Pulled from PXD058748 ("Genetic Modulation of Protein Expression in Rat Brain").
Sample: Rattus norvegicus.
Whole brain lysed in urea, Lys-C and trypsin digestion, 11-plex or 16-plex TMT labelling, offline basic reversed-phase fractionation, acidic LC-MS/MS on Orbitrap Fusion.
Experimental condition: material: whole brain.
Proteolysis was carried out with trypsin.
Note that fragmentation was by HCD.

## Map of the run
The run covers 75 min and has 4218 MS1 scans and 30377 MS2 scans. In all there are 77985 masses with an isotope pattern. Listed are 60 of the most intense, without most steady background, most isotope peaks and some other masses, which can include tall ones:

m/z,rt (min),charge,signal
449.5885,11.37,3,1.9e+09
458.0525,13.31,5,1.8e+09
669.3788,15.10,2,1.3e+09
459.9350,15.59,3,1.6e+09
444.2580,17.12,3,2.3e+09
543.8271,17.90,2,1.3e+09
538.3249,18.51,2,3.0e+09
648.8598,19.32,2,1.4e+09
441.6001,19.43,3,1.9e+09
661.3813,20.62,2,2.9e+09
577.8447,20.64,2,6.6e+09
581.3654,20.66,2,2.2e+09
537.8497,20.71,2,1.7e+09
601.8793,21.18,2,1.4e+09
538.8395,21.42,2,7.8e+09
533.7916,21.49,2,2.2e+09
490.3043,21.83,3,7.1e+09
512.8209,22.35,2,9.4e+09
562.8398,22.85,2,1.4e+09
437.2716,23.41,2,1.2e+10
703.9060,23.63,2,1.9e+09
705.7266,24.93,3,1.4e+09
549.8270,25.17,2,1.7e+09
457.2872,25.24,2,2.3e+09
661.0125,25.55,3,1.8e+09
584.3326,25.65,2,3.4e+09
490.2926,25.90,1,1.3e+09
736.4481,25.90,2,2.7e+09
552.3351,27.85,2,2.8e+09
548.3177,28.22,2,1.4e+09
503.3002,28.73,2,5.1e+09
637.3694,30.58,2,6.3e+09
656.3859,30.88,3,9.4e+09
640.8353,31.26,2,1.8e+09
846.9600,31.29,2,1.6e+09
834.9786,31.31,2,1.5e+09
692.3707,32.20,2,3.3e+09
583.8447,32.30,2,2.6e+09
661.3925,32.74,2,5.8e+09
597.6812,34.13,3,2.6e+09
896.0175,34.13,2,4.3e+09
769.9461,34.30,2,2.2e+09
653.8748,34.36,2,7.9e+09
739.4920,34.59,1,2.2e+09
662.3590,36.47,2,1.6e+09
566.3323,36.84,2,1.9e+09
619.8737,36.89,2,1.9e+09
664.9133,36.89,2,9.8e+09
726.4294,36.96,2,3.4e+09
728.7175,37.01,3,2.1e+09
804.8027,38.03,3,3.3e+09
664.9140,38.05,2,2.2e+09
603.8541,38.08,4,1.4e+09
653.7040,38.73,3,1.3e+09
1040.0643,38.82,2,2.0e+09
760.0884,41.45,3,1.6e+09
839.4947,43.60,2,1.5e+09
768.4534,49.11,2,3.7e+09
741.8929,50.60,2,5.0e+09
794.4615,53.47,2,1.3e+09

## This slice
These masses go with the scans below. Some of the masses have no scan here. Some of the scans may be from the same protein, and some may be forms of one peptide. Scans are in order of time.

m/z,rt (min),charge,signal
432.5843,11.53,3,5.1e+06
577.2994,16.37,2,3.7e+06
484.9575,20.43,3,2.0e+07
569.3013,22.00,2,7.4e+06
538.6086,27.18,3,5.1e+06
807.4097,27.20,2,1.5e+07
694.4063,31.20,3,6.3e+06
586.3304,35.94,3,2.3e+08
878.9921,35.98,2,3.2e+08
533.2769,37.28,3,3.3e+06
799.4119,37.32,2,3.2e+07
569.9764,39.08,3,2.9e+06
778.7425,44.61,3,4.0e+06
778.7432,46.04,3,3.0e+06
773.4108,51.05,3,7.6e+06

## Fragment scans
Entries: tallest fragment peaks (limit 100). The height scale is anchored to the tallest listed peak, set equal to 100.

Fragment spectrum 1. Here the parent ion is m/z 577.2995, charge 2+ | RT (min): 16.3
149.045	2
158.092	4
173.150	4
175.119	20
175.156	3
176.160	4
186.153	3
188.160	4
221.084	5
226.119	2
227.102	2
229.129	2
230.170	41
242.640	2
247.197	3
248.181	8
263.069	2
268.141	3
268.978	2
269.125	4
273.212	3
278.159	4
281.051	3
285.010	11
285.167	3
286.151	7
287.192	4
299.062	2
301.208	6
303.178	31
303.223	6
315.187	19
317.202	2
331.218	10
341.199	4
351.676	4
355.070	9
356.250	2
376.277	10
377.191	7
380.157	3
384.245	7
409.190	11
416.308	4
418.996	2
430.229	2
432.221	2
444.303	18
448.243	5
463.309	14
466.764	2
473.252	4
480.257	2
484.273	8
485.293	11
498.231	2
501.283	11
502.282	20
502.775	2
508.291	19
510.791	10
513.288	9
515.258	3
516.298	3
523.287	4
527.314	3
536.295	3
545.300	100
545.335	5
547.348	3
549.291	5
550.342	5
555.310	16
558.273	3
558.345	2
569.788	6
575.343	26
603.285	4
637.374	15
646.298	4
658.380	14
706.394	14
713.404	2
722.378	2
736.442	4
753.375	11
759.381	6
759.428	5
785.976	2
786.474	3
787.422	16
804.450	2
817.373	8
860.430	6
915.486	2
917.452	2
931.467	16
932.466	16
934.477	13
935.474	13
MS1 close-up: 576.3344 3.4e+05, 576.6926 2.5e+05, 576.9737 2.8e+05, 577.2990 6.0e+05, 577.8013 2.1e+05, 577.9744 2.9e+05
Putative peptide: (tmt)-TLMM(ox)EQR (prob. 95%)
Annotated peaks: 175.119 [y(1)]; 303.178 [y(2)]; 432.221 [y(3)]; 331.218 [b(1)]; 444.303 [b(2)]; 575.343 [b(3)]; 722.378 [b(4)]; 158.092 [y(1)-NH3]; 285.167 [y(2)-H2O]; 286.151 [y(2)-NH3]; 515.258 [y(4)-CH4SO]; 646.298 [y(5)-CH4SO]; 759.381 [y(6)-CH4SO]; 658.380 [b(4)-CH4SO]; 787.422 [b(5)-CH4SO]; 915.486 [b(6)-CH4SO]; 303.223 [a(1)]; 416.308 [a(2)]; 547.348 [a(3)]; 545.300 [precursor-CH4SO^2+]; 230.170 [whole tag]

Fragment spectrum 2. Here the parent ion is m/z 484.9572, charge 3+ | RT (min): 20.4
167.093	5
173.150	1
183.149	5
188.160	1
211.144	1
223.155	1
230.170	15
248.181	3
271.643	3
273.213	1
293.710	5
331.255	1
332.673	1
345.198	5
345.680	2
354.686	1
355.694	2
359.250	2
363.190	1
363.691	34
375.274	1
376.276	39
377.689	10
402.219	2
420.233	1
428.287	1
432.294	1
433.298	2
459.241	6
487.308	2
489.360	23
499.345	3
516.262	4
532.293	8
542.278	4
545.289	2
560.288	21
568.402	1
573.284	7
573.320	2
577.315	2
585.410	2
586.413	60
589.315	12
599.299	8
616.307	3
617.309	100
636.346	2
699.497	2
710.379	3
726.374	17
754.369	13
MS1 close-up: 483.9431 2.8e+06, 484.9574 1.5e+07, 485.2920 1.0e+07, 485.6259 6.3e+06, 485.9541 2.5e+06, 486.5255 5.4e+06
Putative peptide: (tmt)-DGGTGHIPLK(tmt) (prob. 99%)
Annotated peaks: 376.276 [y(1)]; 489.360 [y(2)]; 586.413 [y(3)]; 293.710 [y(3)^2+]; 699.497 [y(4)]; 345.198 [b(1)]; 402.219 [b(2)]; 459.241 [b(3)]; 560.288 [b(4)]; 617.309 [b(5)]; 754.369 [b(6)]; 377.689 [b(6)^2+]; 359.250 [y(1)-NH3]; 568.402 [y(3)-H2O]; 542.278 [b(4)-H2O]; 599.299 [b(5)-H2O]; 532.293 [a(4)]; 589.315 [a(5)]; 726.374 [a(6)]; 183.149 [internal IP-CO]; 211.144 [internal IP]; 230.170 [whole tag]

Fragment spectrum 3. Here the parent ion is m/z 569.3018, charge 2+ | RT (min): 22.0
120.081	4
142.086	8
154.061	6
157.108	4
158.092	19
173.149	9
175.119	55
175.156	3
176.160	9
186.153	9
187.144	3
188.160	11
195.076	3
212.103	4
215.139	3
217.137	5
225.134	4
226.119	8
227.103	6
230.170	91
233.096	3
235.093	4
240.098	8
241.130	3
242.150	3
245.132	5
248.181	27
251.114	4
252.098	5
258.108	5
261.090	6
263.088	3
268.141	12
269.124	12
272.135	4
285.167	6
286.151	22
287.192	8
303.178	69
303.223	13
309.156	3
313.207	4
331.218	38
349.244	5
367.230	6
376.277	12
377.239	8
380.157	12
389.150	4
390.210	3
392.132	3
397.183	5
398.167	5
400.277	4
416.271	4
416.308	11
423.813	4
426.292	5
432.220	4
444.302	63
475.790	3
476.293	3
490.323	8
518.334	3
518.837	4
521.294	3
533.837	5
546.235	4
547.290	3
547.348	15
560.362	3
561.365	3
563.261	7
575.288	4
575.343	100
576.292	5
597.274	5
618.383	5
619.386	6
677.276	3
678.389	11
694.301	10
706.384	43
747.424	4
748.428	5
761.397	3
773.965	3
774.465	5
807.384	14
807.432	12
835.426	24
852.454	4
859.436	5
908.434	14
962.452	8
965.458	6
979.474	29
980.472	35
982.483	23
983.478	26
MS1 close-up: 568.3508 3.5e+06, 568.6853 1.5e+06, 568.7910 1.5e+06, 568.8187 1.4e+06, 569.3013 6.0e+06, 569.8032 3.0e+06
Against scan 1, the neutral mass is about 16.00 Da lighter. Shared peaks include scan 1's b(1), b(2), b(3), y(1), y(2) and y(3). Shifted by that mass: that scan's b(4) to 706.384.
Putative peptide: (tmt)-TLMMEQR (prob. 99%)
Annotated peaks: 175.119 [y(1)]; 303.178 [y(2)]; 432.220 [y(3)]; 563.261 [y(4)]; 694.301 [y(5)]; 807.384 [y(6)]; 331.218 [b(1)]; 444.302 [b(2)]; 575.343 [b(3)]; 706.384 [b(4)]; 835.426 [b(5)]; 157.108 [y(1)-H2O]; 158.092 [y(1)-NH3]; 285.167 [y(2)-H2O]; 286.151 [y(2)-NH3]; 546.235 [y(4)-NH3]; 677.276 [y(5)-NH3]; 426.292 [b(2)-H2O]; 303.223 [a(1)]; 416.308 [a(2)]; 547.348 [a(3)]; 678.389 [a(4)]; 807.432 [a(5)]; 217.137 [internal LM-CO]; 233.096 [internal ME-CO]; 235.093 [internal MM-CO]; 240.098 [internal EQ-H2O]; 245.132 [internal LM]; 258.108 [internal EQ]; 261.090 [internal ME]; 263.088 [internal MM]; 389.150 [internal MEQ]; 392.132 [internal MME]; 230.170 [whole tag]

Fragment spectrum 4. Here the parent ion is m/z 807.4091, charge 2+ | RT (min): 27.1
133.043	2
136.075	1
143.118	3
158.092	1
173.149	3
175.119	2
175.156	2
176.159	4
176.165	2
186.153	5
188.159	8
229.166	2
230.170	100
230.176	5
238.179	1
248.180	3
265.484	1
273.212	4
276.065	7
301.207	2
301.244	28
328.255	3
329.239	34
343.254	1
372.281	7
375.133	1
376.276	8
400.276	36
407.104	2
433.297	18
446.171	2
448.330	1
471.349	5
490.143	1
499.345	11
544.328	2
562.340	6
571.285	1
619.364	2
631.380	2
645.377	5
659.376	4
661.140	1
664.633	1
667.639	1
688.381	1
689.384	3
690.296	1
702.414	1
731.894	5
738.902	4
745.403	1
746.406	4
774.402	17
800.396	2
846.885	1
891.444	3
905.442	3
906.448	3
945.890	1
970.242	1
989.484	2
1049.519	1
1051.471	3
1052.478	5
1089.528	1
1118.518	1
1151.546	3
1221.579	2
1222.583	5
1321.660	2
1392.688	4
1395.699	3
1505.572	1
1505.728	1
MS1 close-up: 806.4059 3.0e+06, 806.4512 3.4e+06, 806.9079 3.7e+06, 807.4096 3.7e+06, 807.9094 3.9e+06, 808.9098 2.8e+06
Putative peptide: (tmt)-VAVC(cam)DMM(ox)EGK(tmt) (prob. 95%)
Annotated peaks: 376.276 [y(1)]; 433.297 [y(2)]; 562.340 [y(3)]; 329.239 [b(1)]; 400.276 [b(2)]; 499.345 [b(3)]; 659.376 [b(4)]; 774.402 [b(5)]; 905.442 [b(6)]; 1052.478 [b(7)]; 544.328 [y(3)-H2O]; 645.377 [y(4)-CH4SO]; 891.444 [y(6)-CH4SO]; 1051.471 [y(7)-CH4SO]; 1221.579 [y(9)-CH4SO]; 301.244 [a(1)]; 372.281 [a(2)]; 471.349 [a(3)]; 631.380 [a(4)]; 746.406 [a(5)]; 276.065 [internal C(cam)D]; 375.133 [internal VC(cam)D]; 407.104 [internal C(cam)DM]; 446.171 [internal AVC(cam)D]; 133.043 [imm(C(cam))]; 230.170 [whole tag]; 906.448 [b(6) iso1]

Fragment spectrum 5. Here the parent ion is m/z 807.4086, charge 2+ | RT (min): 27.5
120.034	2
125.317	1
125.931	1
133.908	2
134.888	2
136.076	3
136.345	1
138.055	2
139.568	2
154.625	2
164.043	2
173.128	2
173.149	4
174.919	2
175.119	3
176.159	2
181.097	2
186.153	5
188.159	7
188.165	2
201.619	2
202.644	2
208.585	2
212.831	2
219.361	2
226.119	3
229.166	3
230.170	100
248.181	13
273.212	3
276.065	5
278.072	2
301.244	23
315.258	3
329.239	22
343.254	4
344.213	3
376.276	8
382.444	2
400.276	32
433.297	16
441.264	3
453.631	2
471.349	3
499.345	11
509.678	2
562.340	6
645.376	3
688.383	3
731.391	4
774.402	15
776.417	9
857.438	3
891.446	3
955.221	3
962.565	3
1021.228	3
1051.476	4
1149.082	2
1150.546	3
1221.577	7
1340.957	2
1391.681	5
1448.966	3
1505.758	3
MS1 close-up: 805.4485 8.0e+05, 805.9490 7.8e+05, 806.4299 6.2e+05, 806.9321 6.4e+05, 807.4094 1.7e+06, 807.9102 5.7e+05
Same precursor as scan 4 and at about the same time. A modification may sit on another residue here, which would move the fragments between the two sites. Recurring here: scan 4's b(1), b(2), b(3), b(5), y(1), y(2) and y(3).
Putative peptide: (tmt)-VAVC(cam)DM(ox)MEGK(tmt) (prob. 55%) / (tmt)-VAVC(cam)DMM(ox)EGK(tmt) (prob. 40%)
Positional isomers that this scan does not fully resolve.
Annotated peaks (best match): 376.276 [y(1)]; 433.297 [y(2)]; 562.340 [y(3)]; 329.239 [b(1)]; 400.276 [b(2)]; 499.345 [b(3)]; 774.402 [b(5)]; 776.417 [y(5)-CH4SO]; 891.446 [y(6)-CH4SO]; 1051.476 [y(7)-CH4SO]; 1150.546 [y(8)-CH4SO]; 1221.577 [y(9)-CH4SO]; 857.438 [b(6)-CH4SO]; 301.244 [a(1)]; 471.349 [a(3)]; 230.170 [whole tag]

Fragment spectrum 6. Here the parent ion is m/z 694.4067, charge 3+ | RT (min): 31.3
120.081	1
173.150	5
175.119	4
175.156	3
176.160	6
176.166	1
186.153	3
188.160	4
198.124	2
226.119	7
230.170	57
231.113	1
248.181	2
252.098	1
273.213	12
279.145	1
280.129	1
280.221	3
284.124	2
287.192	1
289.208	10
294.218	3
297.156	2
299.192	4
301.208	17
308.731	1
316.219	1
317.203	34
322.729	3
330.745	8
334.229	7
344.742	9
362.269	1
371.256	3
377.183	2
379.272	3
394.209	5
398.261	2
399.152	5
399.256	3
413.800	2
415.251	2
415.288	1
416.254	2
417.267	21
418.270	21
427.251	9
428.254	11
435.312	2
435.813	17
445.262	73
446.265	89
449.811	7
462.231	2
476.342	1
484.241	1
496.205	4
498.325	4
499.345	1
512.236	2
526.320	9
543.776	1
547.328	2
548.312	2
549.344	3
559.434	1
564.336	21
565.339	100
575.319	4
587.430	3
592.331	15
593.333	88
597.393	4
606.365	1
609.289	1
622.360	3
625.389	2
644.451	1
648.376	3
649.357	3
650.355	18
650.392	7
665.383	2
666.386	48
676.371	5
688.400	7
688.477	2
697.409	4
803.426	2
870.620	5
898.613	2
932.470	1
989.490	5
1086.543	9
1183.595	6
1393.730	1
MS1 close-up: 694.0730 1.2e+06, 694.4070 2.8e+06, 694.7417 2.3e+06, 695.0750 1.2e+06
Putative peptide: (tmt)-K(tmt)TPLPPGEDIIASER (prob. 90%)
Annotated peaks: 175.119 [y(1)]; 462.231 [y(4)]; 575.319 [y(5)]; 688.400 [y(6)]; 803.426 [y(7)]; 932.470 [y(8)]; 989.490 [y(9)]; 1086.543 [y(10)]; 543.776 [y(10)^2+]; 1183.595 [y(11)]; 1393.730 [y(13)]; 587.430 [b(1)]; 294.218 [b(1)^2+]; 688.477 [b(2)]; 344.742 [b(2)^2+]; 898.613 [b(4)]; 449.811 [b(4)^2+]; 697.409 [b(9)^2+]; 559.434 [a(1)]; 870.620 [a(4)]; 230.170 [whole tag]

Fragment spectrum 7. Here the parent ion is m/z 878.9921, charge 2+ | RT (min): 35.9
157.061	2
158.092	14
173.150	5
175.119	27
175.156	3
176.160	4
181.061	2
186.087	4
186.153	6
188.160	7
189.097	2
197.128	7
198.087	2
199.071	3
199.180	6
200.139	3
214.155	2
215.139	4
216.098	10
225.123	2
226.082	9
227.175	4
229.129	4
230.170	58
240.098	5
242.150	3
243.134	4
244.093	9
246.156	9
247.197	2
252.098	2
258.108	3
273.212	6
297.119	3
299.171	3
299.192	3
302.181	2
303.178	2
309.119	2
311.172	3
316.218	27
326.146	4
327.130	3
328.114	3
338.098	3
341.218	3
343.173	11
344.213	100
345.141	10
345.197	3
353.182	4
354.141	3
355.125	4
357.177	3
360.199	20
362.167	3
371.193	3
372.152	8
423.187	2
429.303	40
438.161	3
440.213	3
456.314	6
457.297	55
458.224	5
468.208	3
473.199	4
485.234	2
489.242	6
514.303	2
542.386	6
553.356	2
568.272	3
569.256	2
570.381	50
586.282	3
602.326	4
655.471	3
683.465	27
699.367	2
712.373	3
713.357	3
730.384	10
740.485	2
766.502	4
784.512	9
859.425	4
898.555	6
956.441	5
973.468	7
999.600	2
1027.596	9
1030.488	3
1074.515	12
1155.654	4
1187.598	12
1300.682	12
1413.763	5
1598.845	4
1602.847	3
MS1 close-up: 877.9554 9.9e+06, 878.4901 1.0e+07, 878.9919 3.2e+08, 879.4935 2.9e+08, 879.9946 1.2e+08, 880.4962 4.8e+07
Putative peptide: (tmt)-NILLTNEQLENAR (prob. 99%)
Annotated peaks: 175.119 [y(1)]; 246.156 [y(2)]; 360.199 [y(3)]; 489.242 [y(4)]; 602.326 [y(5)]; 730.384 [y(6)]; 859.425 [y(7)]; 973.468 [y(8)]; 1074.515 [y(9)]; 1187.598 [y(10)]; 1300.682 [y(11)]; 1413.763 [y(12)]; 344.213 [b(1)]; 457.297 [b(2)]; 570.381 [b(3)]; 683.465 [b(4)]; 784.512 [b(5)]; 898.555 [b(6)]; 1027.596 [b(7)]; 1155.654 [b(8)]; 158.092 [y(1)-NH3]; 229.129 [y(2)-NH3]; 343.173 [y(3)-NH3]; 712.373 [y(6)-H2O]; 713.357 [y(6)-NH3]; 956.441 [y(8)-NH3]; 553.356 [b(3)-NH3]; 766.502 [b(5)-H2O]; 316.218 [a(1)]; 429.303 [a(2)]; 542.386 [a(3)]; 655.471 [a(4)]; 999.600 [a(7)]; 186.087 [internal NA]; 197.128 [internal LT-H2O]; 198.087 [internal TN-H2O]; 199.180 [internal IL-CO]; 214.155 [internal QL-CO]; 215.139 [internal LT]; 216.098 [internal TN]; 225.123 [internal LE-H2O]; 226.082 [internal NE-H2O]; 227.175 [internal IL]; 240.098 [internal EQ-H2O]; 242.150 [internal QL]; 243.134 [internal LE]; 244.093 [internal NE]; 258.108 [internal EQ]; 327.130 [internal TNE-H2O]; 345.141 [internal TNE]; 353.182 [internal EQL-H2O]; 354.141 [internal NEQ-H2O]; 357.177 [internal LEN]; 371.193 [internal EQL]; 372.152 [internal NEQ]; 458.224 [internal LTNE]; 473.199 [internal TNEQ]; 485.234 [internal NEQL]; 230.170 [whole tag]

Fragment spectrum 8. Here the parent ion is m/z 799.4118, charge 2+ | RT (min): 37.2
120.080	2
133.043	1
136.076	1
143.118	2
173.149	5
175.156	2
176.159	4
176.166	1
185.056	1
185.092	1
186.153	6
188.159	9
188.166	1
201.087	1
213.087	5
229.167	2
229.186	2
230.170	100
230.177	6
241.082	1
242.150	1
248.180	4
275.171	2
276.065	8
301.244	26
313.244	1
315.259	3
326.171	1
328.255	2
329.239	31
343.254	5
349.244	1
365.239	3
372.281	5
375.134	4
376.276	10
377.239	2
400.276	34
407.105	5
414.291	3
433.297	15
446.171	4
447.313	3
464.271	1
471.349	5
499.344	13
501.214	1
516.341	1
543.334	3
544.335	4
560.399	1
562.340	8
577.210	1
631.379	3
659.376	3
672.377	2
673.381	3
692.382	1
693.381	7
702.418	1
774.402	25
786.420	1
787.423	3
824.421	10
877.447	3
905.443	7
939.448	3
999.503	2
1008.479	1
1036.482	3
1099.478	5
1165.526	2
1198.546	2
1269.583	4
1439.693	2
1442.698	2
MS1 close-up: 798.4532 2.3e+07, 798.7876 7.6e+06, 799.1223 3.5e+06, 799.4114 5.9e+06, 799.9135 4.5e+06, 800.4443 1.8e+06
Against scan 4, the neutral mass is about 15.99 Da lighter. Recurring here: scan 4's b(2), b(3), b(4), b(5), b(6), y(1), y(2) and y(3). Moved by the same mass: scan 4's b(7) to 1036.482.
Putative peptide: (tmt)-VAVC(cam)DMMEGK(tmt) (prob. 99%)
Annotated peaks: 376.276 [y(1)]; 433.297 [y(2)]; 562.340 [y(3)]; 693.381 [y(4)]; 824.421 [y(5)]; 939.448 [y(6)]; 1099.478 [y(7)]; 1198.546 [y(8)]; 1269.583 [y(9)]; 329.239 [b(1)]; 400.276 [b(2)]; 499.344 [b(3)]; 659.376 [b(4)]; 774.402 [b(5)]; 905.443 [b(6)]; 1036.482 [b(7)]; 1165.526 [b(8)]; 544.335 [y(3)-H2O]; 301.244 [a(1)]; 372.281 [a(2)]; 471.349 [a(3)]; 631.379 [a(4)]; 877.447 [a(6)]; 276.065 [internal C(cam)D]; 375.134 [internal VC(cam)D]; 407.105 [internal C(cam)DM]; 446.171 [internal AVC(cam)D]; 133.043 [imm(C(cam))]; 230.170 [whole tag]

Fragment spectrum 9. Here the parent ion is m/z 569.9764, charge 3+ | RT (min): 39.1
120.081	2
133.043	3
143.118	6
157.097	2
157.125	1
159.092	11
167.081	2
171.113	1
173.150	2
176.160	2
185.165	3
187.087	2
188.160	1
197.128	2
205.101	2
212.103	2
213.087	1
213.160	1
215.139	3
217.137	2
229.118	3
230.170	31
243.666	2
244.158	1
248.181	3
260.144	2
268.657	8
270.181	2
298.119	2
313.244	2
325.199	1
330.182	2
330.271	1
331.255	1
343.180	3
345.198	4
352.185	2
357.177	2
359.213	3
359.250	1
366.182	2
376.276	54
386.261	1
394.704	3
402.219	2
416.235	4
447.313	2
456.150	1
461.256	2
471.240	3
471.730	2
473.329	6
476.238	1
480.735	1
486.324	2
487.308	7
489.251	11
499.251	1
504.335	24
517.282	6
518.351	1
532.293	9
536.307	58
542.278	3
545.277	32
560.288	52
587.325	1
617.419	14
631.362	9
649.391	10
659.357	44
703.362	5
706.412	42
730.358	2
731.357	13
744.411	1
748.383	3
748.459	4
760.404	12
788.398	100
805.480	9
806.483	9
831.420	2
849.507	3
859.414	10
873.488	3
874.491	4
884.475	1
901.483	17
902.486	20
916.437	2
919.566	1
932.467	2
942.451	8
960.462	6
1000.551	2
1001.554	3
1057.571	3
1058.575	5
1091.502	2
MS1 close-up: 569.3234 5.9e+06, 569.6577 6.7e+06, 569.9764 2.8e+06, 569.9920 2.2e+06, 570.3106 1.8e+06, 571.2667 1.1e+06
Putative peptide: (tmt)-EGEWQTMIQK(tmt) (prob. 99%)
Annotated peaks: 376.276 [y(1)]; 504.335 [y(2)]; 617.419 [y(3)]; 748.459 [y(4)]; 849.507 [y(5)]; 359.213 [b(1)]; 416.235 [b(2)]; 545.277 [b(3)]; 731.357 [b(4)]; 859.414 [b(5)]; 960.462 [b(6)]; 1091.502 [b(7)]; 359.250 [y(1)-NH3]; 486.324 [y(2)-H2O]; 487.308 [y(2)-NH3]; 244.158 [y(2)-NH3^2+]; 942.451 [b(6)-H2O]; 517.282 [a(3)]; 703.362 [a(4)]; 831.420 [a(5)]; 932.467 [a(6)]; 159.092 [imm(W)]; 230.170 [whole tag]
Probable co-eluting peptide: (tmt)-DGSAVEIVGLC(cam)K(tmt), 3+, precursor 569.32. Ions: 402.219 [b(2)]; 489.251 [b(3)]; 536.307 [y(2)]; 560.288 [b(4)]; 649.391 [y(3)]; 659.357 [b(5)]; 706.412 [y(4)]; 788.398 [b(6)]; 805.480 [y(5)]; 901.483 [b(7)]; 1000.551 [b(8)]; 1057.571 [b(9)]

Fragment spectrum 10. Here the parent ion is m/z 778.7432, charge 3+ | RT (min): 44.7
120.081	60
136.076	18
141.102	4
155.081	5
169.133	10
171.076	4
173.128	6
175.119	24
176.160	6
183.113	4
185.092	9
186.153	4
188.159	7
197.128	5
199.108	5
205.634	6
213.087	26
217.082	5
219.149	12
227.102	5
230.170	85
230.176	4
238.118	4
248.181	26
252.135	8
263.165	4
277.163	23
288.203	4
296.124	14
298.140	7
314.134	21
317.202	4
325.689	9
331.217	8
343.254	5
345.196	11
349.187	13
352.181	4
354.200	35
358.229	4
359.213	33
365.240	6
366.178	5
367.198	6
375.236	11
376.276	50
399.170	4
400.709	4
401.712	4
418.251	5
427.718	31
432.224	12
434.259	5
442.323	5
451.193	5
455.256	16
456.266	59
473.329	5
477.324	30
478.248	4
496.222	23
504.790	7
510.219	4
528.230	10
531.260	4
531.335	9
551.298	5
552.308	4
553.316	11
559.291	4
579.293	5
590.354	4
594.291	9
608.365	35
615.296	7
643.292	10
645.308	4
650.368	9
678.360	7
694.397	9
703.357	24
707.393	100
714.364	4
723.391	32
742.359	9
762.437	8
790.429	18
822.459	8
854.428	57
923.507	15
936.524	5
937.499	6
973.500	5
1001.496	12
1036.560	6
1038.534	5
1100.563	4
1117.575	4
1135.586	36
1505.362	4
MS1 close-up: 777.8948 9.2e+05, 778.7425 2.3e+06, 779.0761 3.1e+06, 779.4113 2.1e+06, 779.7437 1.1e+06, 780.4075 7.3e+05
Putative peptide: (tmt)-EPPPGM(ox)FVVPDTVDMTK(tmt) (prob. 99%)
Annotated peaks: 376.276 [y(1)]; 477.324 [y(2)]; 608.365 [y(3)]; 723.391 [y(4)]; 822.459 [y(5)]; 923.507 [y(6)]; 1038.534 [y(7)]; 1135.586 [y(8)]; 359.213 [b(1)]; 456.266 [b(2)]; 553.316 [b(3)]; 650.368 [b(4)]; 707.393 [b(5)]; 854.428 [b(6)]; 1001.496 [b(7)]; 1100.563 [b(8)]; 590.354 [y(3)-H2O]; 1117.575 [y(8)-H2O]; 559.291 [y(8)-H2O^2+]; 790.429 [b(6)-CH4SO]; 937.499 [b(7)-CH4SO]; 1036.560 [b(8)-CH4SO]; 331.217 [a(1)]; 973.500 [a(7)]; 155.081 [internal PG]; 169.133 [internal VP-CO]; 185.092 [internal PD-CO]; 197.128 [internal VP]; 213.087 [internal PD]; 217.082 [internal DT]; 252.135 [internal PPG]; 296.124 [internal PDT-H2O]; 314.134 [internal PDT]; 349.187 [internal PPPG]; 399.170 [internal PPGM(ox)]; 496.222 [internal PPPGM(ox)]; 528.230 [internal PDTVD]; 643.292 [internal PPPGM(ox)F]; 645.308 [internal PPGM(ox)FV]; 120.081 [imm(F)]; 230.170 [whole tag]

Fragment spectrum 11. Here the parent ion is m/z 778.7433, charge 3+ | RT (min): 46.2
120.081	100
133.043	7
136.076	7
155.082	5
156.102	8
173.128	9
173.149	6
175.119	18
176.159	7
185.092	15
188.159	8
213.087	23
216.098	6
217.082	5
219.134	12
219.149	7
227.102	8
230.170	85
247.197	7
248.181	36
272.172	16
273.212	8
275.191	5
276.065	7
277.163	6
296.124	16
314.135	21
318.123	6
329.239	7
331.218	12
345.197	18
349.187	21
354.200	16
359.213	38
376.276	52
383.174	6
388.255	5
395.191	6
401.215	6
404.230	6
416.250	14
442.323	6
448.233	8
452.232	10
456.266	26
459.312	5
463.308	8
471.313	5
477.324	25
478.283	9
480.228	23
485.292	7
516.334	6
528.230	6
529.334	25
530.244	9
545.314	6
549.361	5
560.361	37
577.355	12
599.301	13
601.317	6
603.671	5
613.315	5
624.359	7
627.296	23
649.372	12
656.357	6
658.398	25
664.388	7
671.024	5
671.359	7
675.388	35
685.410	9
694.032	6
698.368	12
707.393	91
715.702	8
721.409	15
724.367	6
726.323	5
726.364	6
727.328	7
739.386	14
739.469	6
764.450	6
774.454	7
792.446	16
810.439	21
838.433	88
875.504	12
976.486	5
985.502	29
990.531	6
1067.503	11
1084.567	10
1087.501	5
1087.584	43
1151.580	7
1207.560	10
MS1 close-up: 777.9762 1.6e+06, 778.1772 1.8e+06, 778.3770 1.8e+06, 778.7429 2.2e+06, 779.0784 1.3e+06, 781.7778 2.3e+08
The same precursor as scan 10. A modification may sit on another residue here, which would move the fragments between the two sites. Recurring here: scan 10's b(1), b(2), b(5), y(1) and y(2).
Putative peptide: (tmt)-EPPPGMFVVPDTVDM(ox)TK(tmt) (prob. 99%)
Annotated peaks: 376.276 [y(1)]; 477.324 [y(2)]; 624.359 [y(3)]; 739.386 [y(4)]; 1151.580 [y(8)]; 359.213 [b(1)]; 456.266 [b(2)]; 707.393 [b(5)]; 838.433 [b(6)]; 985.502 [b(7)]; 1084.567 [b(8)]; 459.312 [y(2)-H2O]; 560.361 [y(3)-CH4SO]; 675.388 [y(4)-CH4SO]; 774.454 [y(5)-CH4SO]; 875.504 [y(6)-CH4SO]; 990.531 [y(7)-CH4SO]; 1087.584 [y(8)-CH4SO]; 331.218 [a(1)]; 810.439 [a(6)]; 296.124 [internal PDT-H2O]; 314.135 [internal PDT]; 349.187 [internal PPPG]; 383.174 [internal PPGM]; 480.228 [internal PPPGM]; 528.230 [internal PDTVD]; 530.244 [internal PPGMF]; 627.296 [internal PPPGMF]; 120.081 [imm(F)]; 230.170 [whole tag]

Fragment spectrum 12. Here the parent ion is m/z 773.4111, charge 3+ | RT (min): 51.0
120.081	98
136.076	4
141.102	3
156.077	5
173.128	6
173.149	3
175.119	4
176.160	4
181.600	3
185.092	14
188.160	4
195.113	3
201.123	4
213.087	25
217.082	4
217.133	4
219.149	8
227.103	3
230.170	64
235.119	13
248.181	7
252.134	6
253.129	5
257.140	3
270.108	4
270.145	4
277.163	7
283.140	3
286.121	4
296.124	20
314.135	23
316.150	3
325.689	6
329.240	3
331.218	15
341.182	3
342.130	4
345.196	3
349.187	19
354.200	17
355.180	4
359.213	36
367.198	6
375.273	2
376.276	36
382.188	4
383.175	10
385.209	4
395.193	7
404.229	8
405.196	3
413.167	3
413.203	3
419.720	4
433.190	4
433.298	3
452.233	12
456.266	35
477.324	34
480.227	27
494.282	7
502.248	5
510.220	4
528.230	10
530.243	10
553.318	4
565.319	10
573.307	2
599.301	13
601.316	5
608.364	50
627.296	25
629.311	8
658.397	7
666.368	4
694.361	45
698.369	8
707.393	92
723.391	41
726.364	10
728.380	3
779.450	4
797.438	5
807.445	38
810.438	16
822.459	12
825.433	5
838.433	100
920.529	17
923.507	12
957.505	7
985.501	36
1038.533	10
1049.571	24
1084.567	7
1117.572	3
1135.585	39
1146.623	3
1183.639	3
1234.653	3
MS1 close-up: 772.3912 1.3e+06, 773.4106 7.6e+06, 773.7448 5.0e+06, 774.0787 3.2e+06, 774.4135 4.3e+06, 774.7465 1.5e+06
Relative to scan 10, this peptide measures about 16.00 Da lighter. Recurring here: scan 10's y(1), y(2), y(3), y(4), y(5), y(6), y(7) and y(8). Moved by the same mass: scan 10's b(6) to 838.433, b(7) to 985.501, b(8) to 1084.567.
Putative peptide: (tmt)-EPPPGMFVVPDTVDMTK(tmt) (prob. 99%)
Annotated peaks: 376.276 [y(1)]; 477.324 [y(2)]; 608.364 [y(3)]; 723.391 [y(4)]; 822.459 [y(5)]; 923.507 [y(6)]; 1038.533 [y(7)]; 1135.585 [y(8)]; 1234.653 [y(9)]; 359.213 [b(1)]; 456.266 [b(2)]; 553.318 [b(3)]; 707.393 [b(5)]; 838.433 [b(6)]; 985.501 [b(7)]; 1084.567 [b(8)]; 1183.639 [b(9)]; 1117.572 [y(8)-H2O]; 331.218 [a(1)]; 810.438 [a(6)]; 957.505 [a(7)]; 173.128 [internal TV-CO]; 185.092 [internal PD-CO]; 195.113 [internal PP]; 201.123 [internal TV]; 213.087 [internal PD]; 217.082 [internal DT]; 252.134 [internal PPG]; 286.121 [internal PGM]; 296.124 [internal PDT-H2O]; 314.135 [internal PDT]; 316.150 [internal DTV]; 349.187 [internal PPPG]; 383.175 [internal PPGM]; 413.203 [internal VPDT]; 433.190 [internal PGMF]; 480.227 [internal PPPGM]; 528.230 [internal PDTVD]; 530.243 [internal PPGMF]; 627.296 [internal PPPGMF]; 629.311 [internal PPGMFV]; 120.081 [imm(F)]; 230.170 [whole tag]

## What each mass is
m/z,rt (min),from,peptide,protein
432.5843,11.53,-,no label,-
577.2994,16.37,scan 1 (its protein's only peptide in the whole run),(tmt)-TLMM(ox)EQR,Slc12a4 (or a close relative) (rests on one peptide)
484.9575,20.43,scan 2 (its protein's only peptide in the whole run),(tmt)-DGGTGHIPLK(tmt),Spryd7 (rests on one peptide)
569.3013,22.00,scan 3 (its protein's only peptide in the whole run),(tmt)-TLMMEQR,Slc12a4 (or a close relative) (rests on one peptide)
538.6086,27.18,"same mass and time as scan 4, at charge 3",(tmt)-VAVC(cam)DMM(ox)EGK(tmt),Ube2z
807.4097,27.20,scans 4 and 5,(tmt)-VAVC(cam)DMM(ox)EGK(tmt),Ube2z
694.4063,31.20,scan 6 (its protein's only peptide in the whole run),(tmt)-K(tmt)TPLPPGEDIIASER,Trappc11 (rests on one peptide)
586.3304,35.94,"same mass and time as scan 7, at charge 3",(tmt)-NILLTNEQLENAR,Sfxn1
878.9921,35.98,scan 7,(tmt)-NILLTNEQLENAR,Sfxn1
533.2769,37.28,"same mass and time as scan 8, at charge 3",(tmt)-VAVC(cam)DMMEGK(tmt),Ube2z
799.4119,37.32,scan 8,(tmt)-VAVC(cam)DMMEGK(tmt),Ube2z
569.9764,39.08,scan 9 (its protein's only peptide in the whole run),(tmt)-EGEWQTMIQK(tmt),Ranbp9 (rests on one peptide)
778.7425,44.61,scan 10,(tmt)-EPPPGM(ox)FVVPDTVDMTK(tmt),Ube2z
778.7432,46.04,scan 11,(tmt)-EPPPGMFVVPDTVDM(ox)TK(tmt),Ube2z
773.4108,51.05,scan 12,(tmt)-EPPPGMFVVPDTVDMTK(tmt),Ube2z

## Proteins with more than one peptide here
- Scans 4, 5, 8, 10, 11 and 12: 2 peptides of Ubiquitin-conjugating enzyme E2 Z (Ube2z, Q3B7D1). These scans cover residues 116-132 and 253-262 of its 356 residues.